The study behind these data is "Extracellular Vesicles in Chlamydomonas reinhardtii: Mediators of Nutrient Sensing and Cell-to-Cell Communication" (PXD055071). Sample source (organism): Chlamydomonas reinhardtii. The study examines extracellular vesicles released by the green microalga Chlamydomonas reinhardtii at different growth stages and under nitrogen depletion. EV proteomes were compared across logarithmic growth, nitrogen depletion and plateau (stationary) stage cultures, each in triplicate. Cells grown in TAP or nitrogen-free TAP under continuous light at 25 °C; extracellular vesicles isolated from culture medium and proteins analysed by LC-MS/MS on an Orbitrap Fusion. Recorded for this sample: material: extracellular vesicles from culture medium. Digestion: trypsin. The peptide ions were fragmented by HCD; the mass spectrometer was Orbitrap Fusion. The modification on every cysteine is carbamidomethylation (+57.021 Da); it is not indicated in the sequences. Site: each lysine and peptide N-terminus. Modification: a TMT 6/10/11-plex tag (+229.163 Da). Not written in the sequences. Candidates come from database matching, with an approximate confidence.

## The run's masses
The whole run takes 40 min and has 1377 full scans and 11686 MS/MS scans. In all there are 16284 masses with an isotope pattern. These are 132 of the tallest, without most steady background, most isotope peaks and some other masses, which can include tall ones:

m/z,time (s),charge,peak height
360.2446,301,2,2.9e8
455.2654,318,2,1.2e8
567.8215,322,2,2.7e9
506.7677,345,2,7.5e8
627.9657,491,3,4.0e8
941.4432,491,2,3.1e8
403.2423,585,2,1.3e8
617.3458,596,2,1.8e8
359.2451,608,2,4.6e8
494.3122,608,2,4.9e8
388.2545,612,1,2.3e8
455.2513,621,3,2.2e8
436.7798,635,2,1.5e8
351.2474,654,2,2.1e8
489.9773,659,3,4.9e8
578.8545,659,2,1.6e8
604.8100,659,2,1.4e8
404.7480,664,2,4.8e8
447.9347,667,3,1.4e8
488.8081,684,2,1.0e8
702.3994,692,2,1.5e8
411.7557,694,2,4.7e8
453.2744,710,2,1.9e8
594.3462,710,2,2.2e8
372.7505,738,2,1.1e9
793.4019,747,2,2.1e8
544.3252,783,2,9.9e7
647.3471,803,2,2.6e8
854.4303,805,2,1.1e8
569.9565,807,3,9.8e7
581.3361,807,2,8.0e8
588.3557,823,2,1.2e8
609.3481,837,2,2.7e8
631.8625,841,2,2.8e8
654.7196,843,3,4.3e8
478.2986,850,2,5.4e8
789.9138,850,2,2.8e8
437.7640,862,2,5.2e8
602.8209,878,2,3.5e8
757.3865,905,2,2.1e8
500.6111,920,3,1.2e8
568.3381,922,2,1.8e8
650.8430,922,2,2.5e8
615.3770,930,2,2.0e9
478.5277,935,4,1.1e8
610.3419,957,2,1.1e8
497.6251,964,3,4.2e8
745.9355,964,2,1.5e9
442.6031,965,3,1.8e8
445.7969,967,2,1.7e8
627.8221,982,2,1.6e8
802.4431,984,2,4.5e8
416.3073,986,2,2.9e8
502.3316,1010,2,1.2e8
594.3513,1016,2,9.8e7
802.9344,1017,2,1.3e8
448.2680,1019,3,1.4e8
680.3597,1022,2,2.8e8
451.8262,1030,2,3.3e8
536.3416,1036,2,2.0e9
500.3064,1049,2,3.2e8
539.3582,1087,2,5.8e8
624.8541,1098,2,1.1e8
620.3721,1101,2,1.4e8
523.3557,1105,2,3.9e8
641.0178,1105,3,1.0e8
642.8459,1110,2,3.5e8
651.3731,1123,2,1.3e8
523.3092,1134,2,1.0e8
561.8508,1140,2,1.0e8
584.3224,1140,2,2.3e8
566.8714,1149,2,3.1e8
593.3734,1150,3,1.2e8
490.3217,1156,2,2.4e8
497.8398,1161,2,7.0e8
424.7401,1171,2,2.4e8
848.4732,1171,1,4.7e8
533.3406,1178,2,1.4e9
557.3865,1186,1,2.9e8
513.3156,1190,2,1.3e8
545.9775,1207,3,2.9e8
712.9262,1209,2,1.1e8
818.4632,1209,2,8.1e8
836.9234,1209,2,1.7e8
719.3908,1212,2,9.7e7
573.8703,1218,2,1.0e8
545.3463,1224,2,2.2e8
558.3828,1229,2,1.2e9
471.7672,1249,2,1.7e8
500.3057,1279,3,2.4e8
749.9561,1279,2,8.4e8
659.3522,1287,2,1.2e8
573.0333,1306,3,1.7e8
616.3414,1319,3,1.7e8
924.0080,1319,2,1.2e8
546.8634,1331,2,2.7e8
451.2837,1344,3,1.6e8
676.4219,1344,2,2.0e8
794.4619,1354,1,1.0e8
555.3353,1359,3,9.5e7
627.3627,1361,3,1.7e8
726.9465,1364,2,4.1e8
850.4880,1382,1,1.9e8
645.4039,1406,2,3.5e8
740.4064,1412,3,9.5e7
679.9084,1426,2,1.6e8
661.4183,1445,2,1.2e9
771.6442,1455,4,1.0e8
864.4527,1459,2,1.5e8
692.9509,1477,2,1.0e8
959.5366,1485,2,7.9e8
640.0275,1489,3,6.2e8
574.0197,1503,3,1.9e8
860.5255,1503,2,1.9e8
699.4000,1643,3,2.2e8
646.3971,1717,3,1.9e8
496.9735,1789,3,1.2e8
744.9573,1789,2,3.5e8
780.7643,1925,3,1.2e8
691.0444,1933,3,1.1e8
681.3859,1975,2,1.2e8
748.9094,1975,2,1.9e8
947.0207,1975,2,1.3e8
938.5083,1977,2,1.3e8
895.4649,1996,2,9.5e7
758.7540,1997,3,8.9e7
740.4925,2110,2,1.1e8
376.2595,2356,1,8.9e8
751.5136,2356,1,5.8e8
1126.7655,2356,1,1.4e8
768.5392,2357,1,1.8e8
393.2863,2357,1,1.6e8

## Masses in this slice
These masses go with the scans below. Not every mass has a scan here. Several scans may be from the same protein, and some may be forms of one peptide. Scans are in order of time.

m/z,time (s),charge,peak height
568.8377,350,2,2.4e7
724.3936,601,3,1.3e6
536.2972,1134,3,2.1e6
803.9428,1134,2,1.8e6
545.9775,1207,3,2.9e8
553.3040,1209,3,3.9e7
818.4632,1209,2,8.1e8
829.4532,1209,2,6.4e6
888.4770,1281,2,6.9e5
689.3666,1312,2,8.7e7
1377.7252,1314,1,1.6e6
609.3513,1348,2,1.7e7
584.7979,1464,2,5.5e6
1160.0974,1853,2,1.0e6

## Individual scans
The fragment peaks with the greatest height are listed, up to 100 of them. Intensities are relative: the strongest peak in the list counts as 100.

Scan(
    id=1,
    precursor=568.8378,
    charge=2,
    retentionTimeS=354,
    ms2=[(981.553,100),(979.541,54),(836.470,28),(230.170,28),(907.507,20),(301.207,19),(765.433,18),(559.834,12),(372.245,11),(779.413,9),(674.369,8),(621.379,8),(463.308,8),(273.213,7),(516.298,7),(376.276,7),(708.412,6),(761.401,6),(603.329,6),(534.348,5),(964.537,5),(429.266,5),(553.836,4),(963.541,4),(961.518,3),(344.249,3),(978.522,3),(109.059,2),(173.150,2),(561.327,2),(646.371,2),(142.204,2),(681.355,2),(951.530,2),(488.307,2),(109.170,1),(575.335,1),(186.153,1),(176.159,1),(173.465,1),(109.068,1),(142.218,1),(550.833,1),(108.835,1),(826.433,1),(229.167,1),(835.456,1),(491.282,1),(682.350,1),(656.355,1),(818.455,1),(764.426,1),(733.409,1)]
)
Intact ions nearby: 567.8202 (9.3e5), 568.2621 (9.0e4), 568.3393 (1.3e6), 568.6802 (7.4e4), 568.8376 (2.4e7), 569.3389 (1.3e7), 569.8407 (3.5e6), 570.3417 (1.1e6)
Match: AAGSSASK
Probability: 0.99
Annotated peaks: 230.170 = cleaved tag | 273.213 = a_1 | 301.207 = b_1 | 344.249 = a_2 | 372.245 = b_2 | 376.276 = y_1 | 429.266 = b_3 | 463.308 = y_2 | 488.307 = a_4 | 516.298 = b_4 | 534.348 = y_3 | 559.834 = prec-H2O^2 | 575.335 = a_5 | 603.329 = b_5 | 621.379 = y_4 | 646.371 = a_6 | 656.355 = b_6-H2O | 674.369 = b_6 | 708.412 = y_5 | 733.409 = a_7 | 761.401 = b_7 | 765.433 = y_6 | 818.455 = y_7-H2O | 836.470 = y_7

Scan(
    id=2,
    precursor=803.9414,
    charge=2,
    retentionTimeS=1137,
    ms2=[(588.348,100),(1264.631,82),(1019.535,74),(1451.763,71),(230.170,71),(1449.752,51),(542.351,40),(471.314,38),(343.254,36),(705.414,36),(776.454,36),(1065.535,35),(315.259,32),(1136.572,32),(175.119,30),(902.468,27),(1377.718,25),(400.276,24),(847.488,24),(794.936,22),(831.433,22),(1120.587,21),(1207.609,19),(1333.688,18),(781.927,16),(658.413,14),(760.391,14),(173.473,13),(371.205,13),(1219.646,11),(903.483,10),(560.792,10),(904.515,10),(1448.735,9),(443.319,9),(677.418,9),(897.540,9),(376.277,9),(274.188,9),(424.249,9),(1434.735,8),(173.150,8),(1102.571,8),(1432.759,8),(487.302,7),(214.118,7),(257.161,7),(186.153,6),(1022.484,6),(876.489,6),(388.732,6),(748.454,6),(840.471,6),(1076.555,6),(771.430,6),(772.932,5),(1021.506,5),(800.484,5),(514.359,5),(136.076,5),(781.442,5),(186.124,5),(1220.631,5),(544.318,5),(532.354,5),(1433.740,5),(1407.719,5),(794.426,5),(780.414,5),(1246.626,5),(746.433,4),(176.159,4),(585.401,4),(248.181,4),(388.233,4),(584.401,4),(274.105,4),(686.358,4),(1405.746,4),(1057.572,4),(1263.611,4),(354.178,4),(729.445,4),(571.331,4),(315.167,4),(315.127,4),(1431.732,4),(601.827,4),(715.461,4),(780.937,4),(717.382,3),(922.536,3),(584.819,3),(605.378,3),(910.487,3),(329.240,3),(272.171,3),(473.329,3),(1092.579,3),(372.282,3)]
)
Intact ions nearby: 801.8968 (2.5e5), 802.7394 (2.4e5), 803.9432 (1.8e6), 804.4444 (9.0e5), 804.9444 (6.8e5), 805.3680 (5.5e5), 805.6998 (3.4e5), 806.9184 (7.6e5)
Match: LGAAYAAGDTVNVR
Probability: 0.99
Annotated peaks: 136.076 = imm. Y | 175.119 = y_1 | 186.124 = internal VN-CO | 214.118 = internal VN | 230.170 = cleaved tag | 257.161 = y_2-NH3 | 274.105 = internal GDT | 274.188 = y_2 | 315.167 = internal TVN | 315.259 = a_1 | 343.254 = b_1 | 371.205 = y_3-NH3 | 372.282 = a_2 | 388.233 = y_3 | 400.276 = b_2 | 443.319 = a_3 | 471.314 = b_3 | 487.302 = y_4 | 514.359 = a_4 | 542.351 = b_4 | 588.348 = y_5 | 677.418 = a_5 | 705.414 = b_5 | 748.454 = a_6 | 760.391 = y_7 | 776.454 = b_6 | 794.936 = prec-H2O^2 | 831.433 = y_8 | 847.488 = b_7 | 902.468 = y_9 | 904.515 = b_8 | 1019.535 = b_9 | 1065.535 = y_10 | 1102.571 = b_10-H2O | 1120.587 = b_10 | 1136.572 = y_11 | 1207.609 = y_12 | 1219.646 = b_11 | 1246.626 = y_13-H2O | 1264.631 = y_13 | 1333.688 = b_12 | 1432.759 = b_13

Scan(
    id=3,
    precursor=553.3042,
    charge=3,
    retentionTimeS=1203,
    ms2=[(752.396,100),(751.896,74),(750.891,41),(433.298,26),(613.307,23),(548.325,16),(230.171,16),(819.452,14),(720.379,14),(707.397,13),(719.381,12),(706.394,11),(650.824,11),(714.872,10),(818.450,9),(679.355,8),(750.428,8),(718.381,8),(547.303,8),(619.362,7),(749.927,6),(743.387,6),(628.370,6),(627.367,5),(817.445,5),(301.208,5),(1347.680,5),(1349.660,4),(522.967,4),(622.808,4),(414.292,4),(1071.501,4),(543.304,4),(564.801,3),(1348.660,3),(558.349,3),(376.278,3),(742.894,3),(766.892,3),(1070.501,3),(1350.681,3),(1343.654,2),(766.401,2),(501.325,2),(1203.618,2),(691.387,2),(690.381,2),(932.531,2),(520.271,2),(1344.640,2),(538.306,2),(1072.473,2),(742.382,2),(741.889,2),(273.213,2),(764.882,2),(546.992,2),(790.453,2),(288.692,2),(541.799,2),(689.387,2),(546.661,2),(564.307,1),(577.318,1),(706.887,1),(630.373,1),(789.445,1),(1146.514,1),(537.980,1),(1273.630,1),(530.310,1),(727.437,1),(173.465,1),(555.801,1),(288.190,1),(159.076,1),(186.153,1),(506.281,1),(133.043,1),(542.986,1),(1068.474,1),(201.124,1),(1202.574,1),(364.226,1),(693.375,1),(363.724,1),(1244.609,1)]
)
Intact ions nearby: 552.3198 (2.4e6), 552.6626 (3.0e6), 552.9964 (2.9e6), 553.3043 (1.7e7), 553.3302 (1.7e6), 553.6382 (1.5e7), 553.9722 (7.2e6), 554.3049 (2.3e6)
Match: no confident match

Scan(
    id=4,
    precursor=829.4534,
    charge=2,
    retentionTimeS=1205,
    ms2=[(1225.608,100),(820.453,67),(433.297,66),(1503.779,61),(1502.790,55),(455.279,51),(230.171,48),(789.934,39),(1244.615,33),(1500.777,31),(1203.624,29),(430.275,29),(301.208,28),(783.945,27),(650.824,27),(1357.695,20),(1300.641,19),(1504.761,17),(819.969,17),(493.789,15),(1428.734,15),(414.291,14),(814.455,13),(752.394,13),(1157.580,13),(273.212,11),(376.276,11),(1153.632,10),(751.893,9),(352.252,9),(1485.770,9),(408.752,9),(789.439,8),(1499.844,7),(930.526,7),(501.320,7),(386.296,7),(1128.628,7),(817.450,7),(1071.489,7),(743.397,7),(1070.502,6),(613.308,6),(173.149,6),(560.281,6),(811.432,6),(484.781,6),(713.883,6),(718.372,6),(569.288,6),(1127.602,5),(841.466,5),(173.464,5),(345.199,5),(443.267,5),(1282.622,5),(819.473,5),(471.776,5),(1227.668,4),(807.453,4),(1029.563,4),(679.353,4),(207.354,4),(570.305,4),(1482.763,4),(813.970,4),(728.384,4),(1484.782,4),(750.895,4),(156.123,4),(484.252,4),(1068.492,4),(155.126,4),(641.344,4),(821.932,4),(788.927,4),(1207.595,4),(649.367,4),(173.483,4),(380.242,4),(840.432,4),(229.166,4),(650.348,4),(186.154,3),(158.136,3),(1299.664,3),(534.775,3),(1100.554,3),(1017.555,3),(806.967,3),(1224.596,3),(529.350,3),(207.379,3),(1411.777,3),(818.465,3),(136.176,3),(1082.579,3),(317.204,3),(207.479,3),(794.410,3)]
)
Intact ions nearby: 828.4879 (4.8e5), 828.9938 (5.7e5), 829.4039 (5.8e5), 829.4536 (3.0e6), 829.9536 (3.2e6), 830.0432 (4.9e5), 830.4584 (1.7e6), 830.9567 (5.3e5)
Match: AISGCVLSADGK + a sodium ion in place of a proton (+21.982 Da) (site open)
Probability: 0.90
Annotated peaks: 230.171 = cleaved tag | 273.212 = a_1 | 301.208 = b_1 | 376.276 = y_1 | 386.296 = a_2 | 414.291 = b_2 | 433.297 = y_2 | 501.320 = b_3 | 570.305 = y_3 | 641.344 = y_4 | 679.353 = y_11^2 | 718.372 = b_5 | 728.384 = y_5 | 817.450 = b_6 | 820.453 = prec-H2O^2 | 841.466 = y_6 | 930.526 = b_7 | 1017.555 = b_8 | 1100.554 = y_8 | 1157.580 = y_9 | 1207.595 = b_10-H2O | 1225.608 = b_10 | 1244.615 = y_10 | 1282.622 = b_11 | 1357.695 = y_11

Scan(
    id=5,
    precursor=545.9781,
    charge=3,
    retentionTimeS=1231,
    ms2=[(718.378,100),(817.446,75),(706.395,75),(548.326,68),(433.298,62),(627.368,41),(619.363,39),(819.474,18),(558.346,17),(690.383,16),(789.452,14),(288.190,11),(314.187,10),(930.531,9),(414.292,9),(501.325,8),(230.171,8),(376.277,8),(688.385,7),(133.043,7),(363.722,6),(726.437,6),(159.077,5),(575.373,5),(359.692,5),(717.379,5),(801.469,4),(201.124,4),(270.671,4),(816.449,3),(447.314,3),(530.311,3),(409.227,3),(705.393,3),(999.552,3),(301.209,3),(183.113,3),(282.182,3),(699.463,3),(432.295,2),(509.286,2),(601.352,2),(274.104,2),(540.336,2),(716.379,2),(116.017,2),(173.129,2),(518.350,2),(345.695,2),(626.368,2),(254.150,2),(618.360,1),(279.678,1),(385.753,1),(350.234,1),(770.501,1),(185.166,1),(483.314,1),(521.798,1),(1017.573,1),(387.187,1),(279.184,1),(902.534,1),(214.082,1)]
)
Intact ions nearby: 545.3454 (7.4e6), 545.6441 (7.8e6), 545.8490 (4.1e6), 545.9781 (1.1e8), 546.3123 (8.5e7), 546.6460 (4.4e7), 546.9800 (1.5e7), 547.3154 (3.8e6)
Against scan 4, this peptide measures about 21.98 Da lighter. Recurring here: scan 4's b_1, b_2, b_3, b_5, b_6, b_7, y_1 and y_2. Shifted by that mass: scan 4's y_3 to 548.326, y_4 to 619.363, y_5 to 706.395, y_6 to 819.474.
Match: AISGCVLSADGK
Probability: 0.99
Annotated peaks: 133.043 = imm. C(cam) | 159.077 = internal SA | 173.129 = internal IS-CO | 183.113 = internal IS-H2O | 201.124 = internal IS | 230.171 = cleaved tag | 274.104 = internal SAD | 301.209 = b_1 | 376.277 = y_1 | 387.187 = internal LSAD | 414.292 = b_2 | 433.298 = y_2 | 483.314 = b_3-H2O | 501.325 = b_3 | 530.311 = y_3-H2O | 540.336 = b_4-H2O | 548.326 = y_3 | 558.346 = b_4 | 601.352 = y_4-H2O | 619.363 = y_4 | 688.385 = y_5-H2O | 690.383 = a_5 | 706.395 = y_5 | 718.378 = b_5 | 789.452 = a_6 | 801.469 = y_6-H2O | 817.446 = b_6 | 819.474 = y_6 | 902.534 = a_7 | 930.531 = b_7 | 999.552 = b_8-H2O

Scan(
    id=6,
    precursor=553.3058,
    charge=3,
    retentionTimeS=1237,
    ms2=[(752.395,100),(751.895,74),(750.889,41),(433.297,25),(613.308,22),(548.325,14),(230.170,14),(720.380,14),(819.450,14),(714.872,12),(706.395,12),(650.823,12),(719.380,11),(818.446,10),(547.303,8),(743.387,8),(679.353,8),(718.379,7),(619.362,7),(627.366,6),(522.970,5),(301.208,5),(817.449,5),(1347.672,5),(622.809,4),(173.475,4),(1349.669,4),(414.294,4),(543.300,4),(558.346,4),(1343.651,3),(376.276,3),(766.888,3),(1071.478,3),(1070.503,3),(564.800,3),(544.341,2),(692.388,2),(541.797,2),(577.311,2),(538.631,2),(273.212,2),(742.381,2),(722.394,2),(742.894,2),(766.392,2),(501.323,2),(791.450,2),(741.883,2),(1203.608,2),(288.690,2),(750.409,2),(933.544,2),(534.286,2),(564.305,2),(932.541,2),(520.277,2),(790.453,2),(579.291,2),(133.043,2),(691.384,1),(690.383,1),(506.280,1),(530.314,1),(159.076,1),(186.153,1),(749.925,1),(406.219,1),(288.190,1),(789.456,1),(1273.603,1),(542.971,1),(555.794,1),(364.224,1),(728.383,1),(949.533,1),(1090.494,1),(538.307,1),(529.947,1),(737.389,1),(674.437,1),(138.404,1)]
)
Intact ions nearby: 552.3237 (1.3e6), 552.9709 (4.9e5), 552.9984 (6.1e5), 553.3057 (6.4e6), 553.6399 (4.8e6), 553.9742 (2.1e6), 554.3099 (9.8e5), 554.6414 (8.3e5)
The same neutral mass and time as scan 4, whose b_2, b_3, b_5, b_6, y_2, y_5 and y_11^2 are here too. So it is probably the same peptide, though this scan can't settle it alone.
Match: none found

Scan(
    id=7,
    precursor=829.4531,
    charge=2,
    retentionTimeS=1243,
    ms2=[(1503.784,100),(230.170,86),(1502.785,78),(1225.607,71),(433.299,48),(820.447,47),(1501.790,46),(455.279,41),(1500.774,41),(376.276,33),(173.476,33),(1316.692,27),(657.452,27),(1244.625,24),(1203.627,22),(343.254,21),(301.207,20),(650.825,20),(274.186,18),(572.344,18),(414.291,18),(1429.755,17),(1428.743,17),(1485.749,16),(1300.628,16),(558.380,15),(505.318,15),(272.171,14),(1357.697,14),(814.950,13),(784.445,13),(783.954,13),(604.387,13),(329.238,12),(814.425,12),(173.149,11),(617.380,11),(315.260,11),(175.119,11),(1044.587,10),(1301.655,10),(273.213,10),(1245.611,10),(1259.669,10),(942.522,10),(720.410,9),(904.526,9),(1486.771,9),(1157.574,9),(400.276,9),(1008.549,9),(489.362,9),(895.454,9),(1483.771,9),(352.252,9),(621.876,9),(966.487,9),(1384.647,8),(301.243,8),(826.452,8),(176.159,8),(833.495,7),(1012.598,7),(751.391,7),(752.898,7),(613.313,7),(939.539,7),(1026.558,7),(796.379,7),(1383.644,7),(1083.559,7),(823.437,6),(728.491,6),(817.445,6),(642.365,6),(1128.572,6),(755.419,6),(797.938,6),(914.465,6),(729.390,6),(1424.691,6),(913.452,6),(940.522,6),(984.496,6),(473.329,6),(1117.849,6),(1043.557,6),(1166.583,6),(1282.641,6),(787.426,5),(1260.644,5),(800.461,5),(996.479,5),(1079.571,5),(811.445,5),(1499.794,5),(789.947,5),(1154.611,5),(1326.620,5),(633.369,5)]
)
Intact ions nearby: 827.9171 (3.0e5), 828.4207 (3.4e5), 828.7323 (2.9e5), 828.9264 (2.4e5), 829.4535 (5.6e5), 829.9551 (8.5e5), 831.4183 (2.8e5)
The same precursor as scan 4. Recurring here: that scan's b_6, b_10, b_11, y_1, y_2, y_9, y_10 and y_11.
Match: AISGCVLSADGK plus a sodium ion in place of a proton (+21.982 Da), site not determined
Probability: 0.90
Annotated peaks: 230.170 = cleaved tag | 273.213 = a_1 | 301.207 = b_1 | 376.276 = y_1 | 414.291 = b_2 | 433.299 = y_2 | 473.329 = a_3 | 817.445 = b_6 | 820.447 = prec-H2O^2 | 823.437 = y_6-H2O | 940.522 = y_7 | 1157.574 = y_9 | 1225.607 = b_10 | 1244.625 = y_10 | 1282.641 = b_11 | 1357.697 = y_11

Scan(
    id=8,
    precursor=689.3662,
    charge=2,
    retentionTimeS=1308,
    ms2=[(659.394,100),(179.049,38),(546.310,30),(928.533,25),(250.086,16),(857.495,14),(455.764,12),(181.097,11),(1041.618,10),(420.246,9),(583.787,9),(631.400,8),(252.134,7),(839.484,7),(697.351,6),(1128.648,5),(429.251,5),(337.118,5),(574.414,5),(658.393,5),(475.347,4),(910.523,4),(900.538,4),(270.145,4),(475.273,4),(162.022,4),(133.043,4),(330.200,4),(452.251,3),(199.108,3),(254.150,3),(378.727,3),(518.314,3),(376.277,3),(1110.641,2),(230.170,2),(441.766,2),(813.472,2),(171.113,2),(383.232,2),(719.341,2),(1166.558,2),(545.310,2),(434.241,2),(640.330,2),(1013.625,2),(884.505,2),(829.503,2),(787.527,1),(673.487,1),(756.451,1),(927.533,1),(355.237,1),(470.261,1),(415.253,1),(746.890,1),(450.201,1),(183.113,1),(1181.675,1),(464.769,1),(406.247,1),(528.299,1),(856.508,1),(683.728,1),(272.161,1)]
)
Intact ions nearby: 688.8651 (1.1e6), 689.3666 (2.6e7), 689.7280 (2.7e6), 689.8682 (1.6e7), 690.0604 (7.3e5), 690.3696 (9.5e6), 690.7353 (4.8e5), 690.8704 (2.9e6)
Match: SGTALPTALSAC
Probability: 0.99
Annotated peaks: 133.043 = imm. C(cam) | 171.113 = internal PT-CO | 179.049 = y_1 | 181.097 = internal PT-H2O | 199.108 = internal PT | 230.170 = cleaved tag | 250.086 = y_2 | 252.134 = internal PTA-H2O | 254.150 = internal ALS-H2O | 270.145 = internal PTA | 272.161 = internal ALS | 337.118 = y_3 | 383.232 = internal TALP | 450.201 = y_4 | 470.261 = internal PTALS | 475.273 = b_3 | 518.314 = a_4 | 528.299 = b_4-H2O | 546.310 = b_4 | 631.400 = a_5 | 659.394 = b_5 | 719.341 = y_7 | 756.451 = b_6 | 829.503 = a_7 | 839.484 = b_7-H2O | 857.495 = b_7 | 900.538 = a_8 | 910.523 = b_8-H2O | 928.533 = b_8 | 1013.625 = a_9 | 1041.618 = b_9 | 1110.641 = b_10-H2O | 1128.648 = b_10 | 1181.675 = b_11-H2O

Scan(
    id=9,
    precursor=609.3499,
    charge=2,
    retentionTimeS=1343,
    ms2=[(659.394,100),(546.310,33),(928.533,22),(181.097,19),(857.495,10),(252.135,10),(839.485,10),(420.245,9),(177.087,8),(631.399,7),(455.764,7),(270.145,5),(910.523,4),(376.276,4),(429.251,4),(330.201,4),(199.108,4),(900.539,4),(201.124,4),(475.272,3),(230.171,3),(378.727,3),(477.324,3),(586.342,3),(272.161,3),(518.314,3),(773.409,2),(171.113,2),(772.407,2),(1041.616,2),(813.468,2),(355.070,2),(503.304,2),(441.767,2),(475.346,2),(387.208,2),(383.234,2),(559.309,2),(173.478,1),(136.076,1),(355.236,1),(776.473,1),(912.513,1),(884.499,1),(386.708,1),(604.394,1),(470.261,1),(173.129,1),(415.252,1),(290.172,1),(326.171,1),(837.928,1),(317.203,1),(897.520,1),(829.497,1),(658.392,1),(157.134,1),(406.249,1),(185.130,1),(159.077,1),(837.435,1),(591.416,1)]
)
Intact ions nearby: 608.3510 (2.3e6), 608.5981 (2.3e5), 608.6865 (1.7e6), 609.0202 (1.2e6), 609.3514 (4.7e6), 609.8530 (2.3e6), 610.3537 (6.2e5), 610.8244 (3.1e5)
Compared with scan 8, this peptide measures about 160.03 Da lighter. Recurring here: scan 8's b_3, b_4, b_5, b_7, b_8 and b_9. Moved by the same mass: scan 8's y_3 to 177.087 (y_2 here), y_4 to 290.172 (y_3 here), y_7 to 559.309 (y_6 here).
Match: SGTALPTALSA
Probability: 0.99
Annotated peaks: 157.134 = internal AL-CO | 159.077 = y_2-H2O | 171.113 = internal PT-CO | 173.129 = internal LS-CO | 177.087 = y_2 | 181.097 = internal PT-H2O | 185.130 = internal AL | 199.108 = internal PT | 201.124 = internal LS | 230.171 = cleaved tag | 252.135 = internal PTA-H2O | 270.145 = internal PTA | 272.161 = y_3-H2O | 290.172 = y_3 | 317.203 = b_1 | 470.261 = internal PTALS | 475.272 = b_3 | 518.314 = a_4 | 546.310 = b_4 | 559.309 = y_6 | 631.399 = a_5 | 659.394 = b_5 | 829.497 = a_7 | 839.485 = b_7-H2O | 857.495 = b_7 | 900.539 = a_8 | 910.523 = b_8-H2O | 928.533 = b_8 | 1041.616 = b_9

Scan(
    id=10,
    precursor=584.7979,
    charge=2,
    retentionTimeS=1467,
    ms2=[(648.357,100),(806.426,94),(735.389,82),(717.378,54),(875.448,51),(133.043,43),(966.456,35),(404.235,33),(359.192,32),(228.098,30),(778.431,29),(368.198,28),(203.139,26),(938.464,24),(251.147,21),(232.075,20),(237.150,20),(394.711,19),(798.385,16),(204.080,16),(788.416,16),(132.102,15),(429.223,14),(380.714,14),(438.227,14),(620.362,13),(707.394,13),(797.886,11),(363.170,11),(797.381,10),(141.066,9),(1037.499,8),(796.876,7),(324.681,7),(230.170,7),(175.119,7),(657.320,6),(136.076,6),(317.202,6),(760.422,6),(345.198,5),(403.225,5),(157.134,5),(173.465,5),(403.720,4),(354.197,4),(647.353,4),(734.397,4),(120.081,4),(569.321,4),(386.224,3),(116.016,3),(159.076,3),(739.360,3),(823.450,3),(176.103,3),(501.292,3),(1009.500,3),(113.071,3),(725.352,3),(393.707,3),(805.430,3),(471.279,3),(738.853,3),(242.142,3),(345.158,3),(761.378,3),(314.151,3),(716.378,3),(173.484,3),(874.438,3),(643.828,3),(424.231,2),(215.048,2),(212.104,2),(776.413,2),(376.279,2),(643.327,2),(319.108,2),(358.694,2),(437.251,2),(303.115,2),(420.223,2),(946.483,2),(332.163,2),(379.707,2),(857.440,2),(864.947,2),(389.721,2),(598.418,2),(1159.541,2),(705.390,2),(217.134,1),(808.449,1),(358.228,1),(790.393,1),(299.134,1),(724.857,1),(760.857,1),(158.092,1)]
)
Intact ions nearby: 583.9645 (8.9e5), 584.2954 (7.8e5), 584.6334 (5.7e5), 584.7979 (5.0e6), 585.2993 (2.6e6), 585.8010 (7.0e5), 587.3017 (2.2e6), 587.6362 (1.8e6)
Match: SSPFSACAL
Probability: 0.99
Annotated peaks: 120.081 = imm. F | 132.102 = y_1 | 133.043 = imm. C(cam) | 141.066 = internal SA-H2O | 159.076 = internal SA | 203.139 = y_2 | 204.080 = internal AC-CO | 230.170 = cleaved tag | 232.075 = internal AC | 303.115 = internal ACA | 314.151 = internal SPF-H2O | 317.202 = b_1 | 319.108 = internal SAC | 332.163 = internal SPF | 345.158 = y_3-H2O | 363.170 = y_3 | 386.224 = b_2-H2O | 404.235 = b_2 | 501.292 = b_3 | 620.362 = a_4 | 648.357 = b_4 | 707.394 = a_5 | 717.378 = b_5-H2O | 735.389 = b_5 | 778.431 = a_6 | 788.416 = b_6-H2O | 806.426 = b_6 | 938.464 = a_7 | 966.456 = b_7 | 1009.500 = a_8 | 1037.499 = b_8

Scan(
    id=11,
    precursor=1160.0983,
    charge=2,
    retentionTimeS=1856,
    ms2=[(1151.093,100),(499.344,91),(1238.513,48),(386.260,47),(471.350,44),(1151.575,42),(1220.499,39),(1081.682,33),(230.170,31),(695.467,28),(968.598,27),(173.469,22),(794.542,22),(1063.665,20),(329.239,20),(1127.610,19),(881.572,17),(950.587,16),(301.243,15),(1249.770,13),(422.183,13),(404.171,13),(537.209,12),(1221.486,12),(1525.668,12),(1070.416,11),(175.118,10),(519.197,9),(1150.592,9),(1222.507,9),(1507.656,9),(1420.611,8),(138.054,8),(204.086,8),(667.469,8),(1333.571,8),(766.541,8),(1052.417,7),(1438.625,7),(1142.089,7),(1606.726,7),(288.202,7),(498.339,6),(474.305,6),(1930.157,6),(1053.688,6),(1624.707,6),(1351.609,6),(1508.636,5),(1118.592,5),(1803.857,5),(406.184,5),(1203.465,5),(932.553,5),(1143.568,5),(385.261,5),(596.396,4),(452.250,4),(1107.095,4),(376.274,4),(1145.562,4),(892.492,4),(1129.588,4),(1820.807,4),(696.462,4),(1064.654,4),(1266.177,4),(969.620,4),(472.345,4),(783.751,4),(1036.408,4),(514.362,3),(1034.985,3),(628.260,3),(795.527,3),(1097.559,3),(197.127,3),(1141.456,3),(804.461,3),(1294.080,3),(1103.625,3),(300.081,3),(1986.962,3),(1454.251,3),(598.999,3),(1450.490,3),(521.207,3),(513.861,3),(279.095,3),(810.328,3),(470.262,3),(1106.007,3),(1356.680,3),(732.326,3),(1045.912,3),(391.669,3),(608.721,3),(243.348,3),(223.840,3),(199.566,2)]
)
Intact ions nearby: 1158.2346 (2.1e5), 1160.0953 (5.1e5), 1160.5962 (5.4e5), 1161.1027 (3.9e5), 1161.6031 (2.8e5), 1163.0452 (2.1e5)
Match: no confident match

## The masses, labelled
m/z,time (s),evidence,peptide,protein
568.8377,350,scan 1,AAGSSASK,Uncharacterized protein (A0A2K3DCH9)
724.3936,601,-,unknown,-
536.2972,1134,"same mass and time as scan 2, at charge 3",LGAAYAAGDTVNVR,Uncharacterized protein (A0A2K3DCH9)
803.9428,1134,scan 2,LGAAYAAGDTVNVR,Uncharacterized protein (A0A2K3DCH9)
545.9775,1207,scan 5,AISGCVLSADGK,Uncharacterized protein (A0A2K3DCH9)
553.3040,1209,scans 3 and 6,unknown,-
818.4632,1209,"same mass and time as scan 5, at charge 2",AISGCVLSADGK,Uncharacterized protein (A0A2K3DCH9)
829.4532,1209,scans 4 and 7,"AISGCVLSADGK and a sodium ion in place of a proton (+21.982 Da), position not fixed by the fragments",Uncharacterized protein (A0A2K3DCH9)
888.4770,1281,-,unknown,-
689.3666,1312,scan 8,SGTALPTALSAC,Uncharacterized protein (A0A2K3DCH9)
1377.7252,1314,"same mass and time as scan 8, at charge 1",SGTALPTALSAC,Uncharacterized protein (A0A2K3DCH9)
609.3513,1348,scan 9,SGTALPTALSA,Uncharacterized protein (A0A2K3DCH9)
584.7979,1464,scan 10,SSPFSACAL,Uncharacterized protein (A0A2K3DCH9)
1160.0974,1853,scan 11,unknown,-

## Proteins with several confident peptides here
- Scans 1, 2, 4, 5, 7, 8, 9 and 10: 6 peptides of Uncharacterized protein (CHLRE_09g392867v5, A0A2K3DCH9). These scans cover residues 125-136, 233-249, 345-356 and 362-375 of its 4389 residues.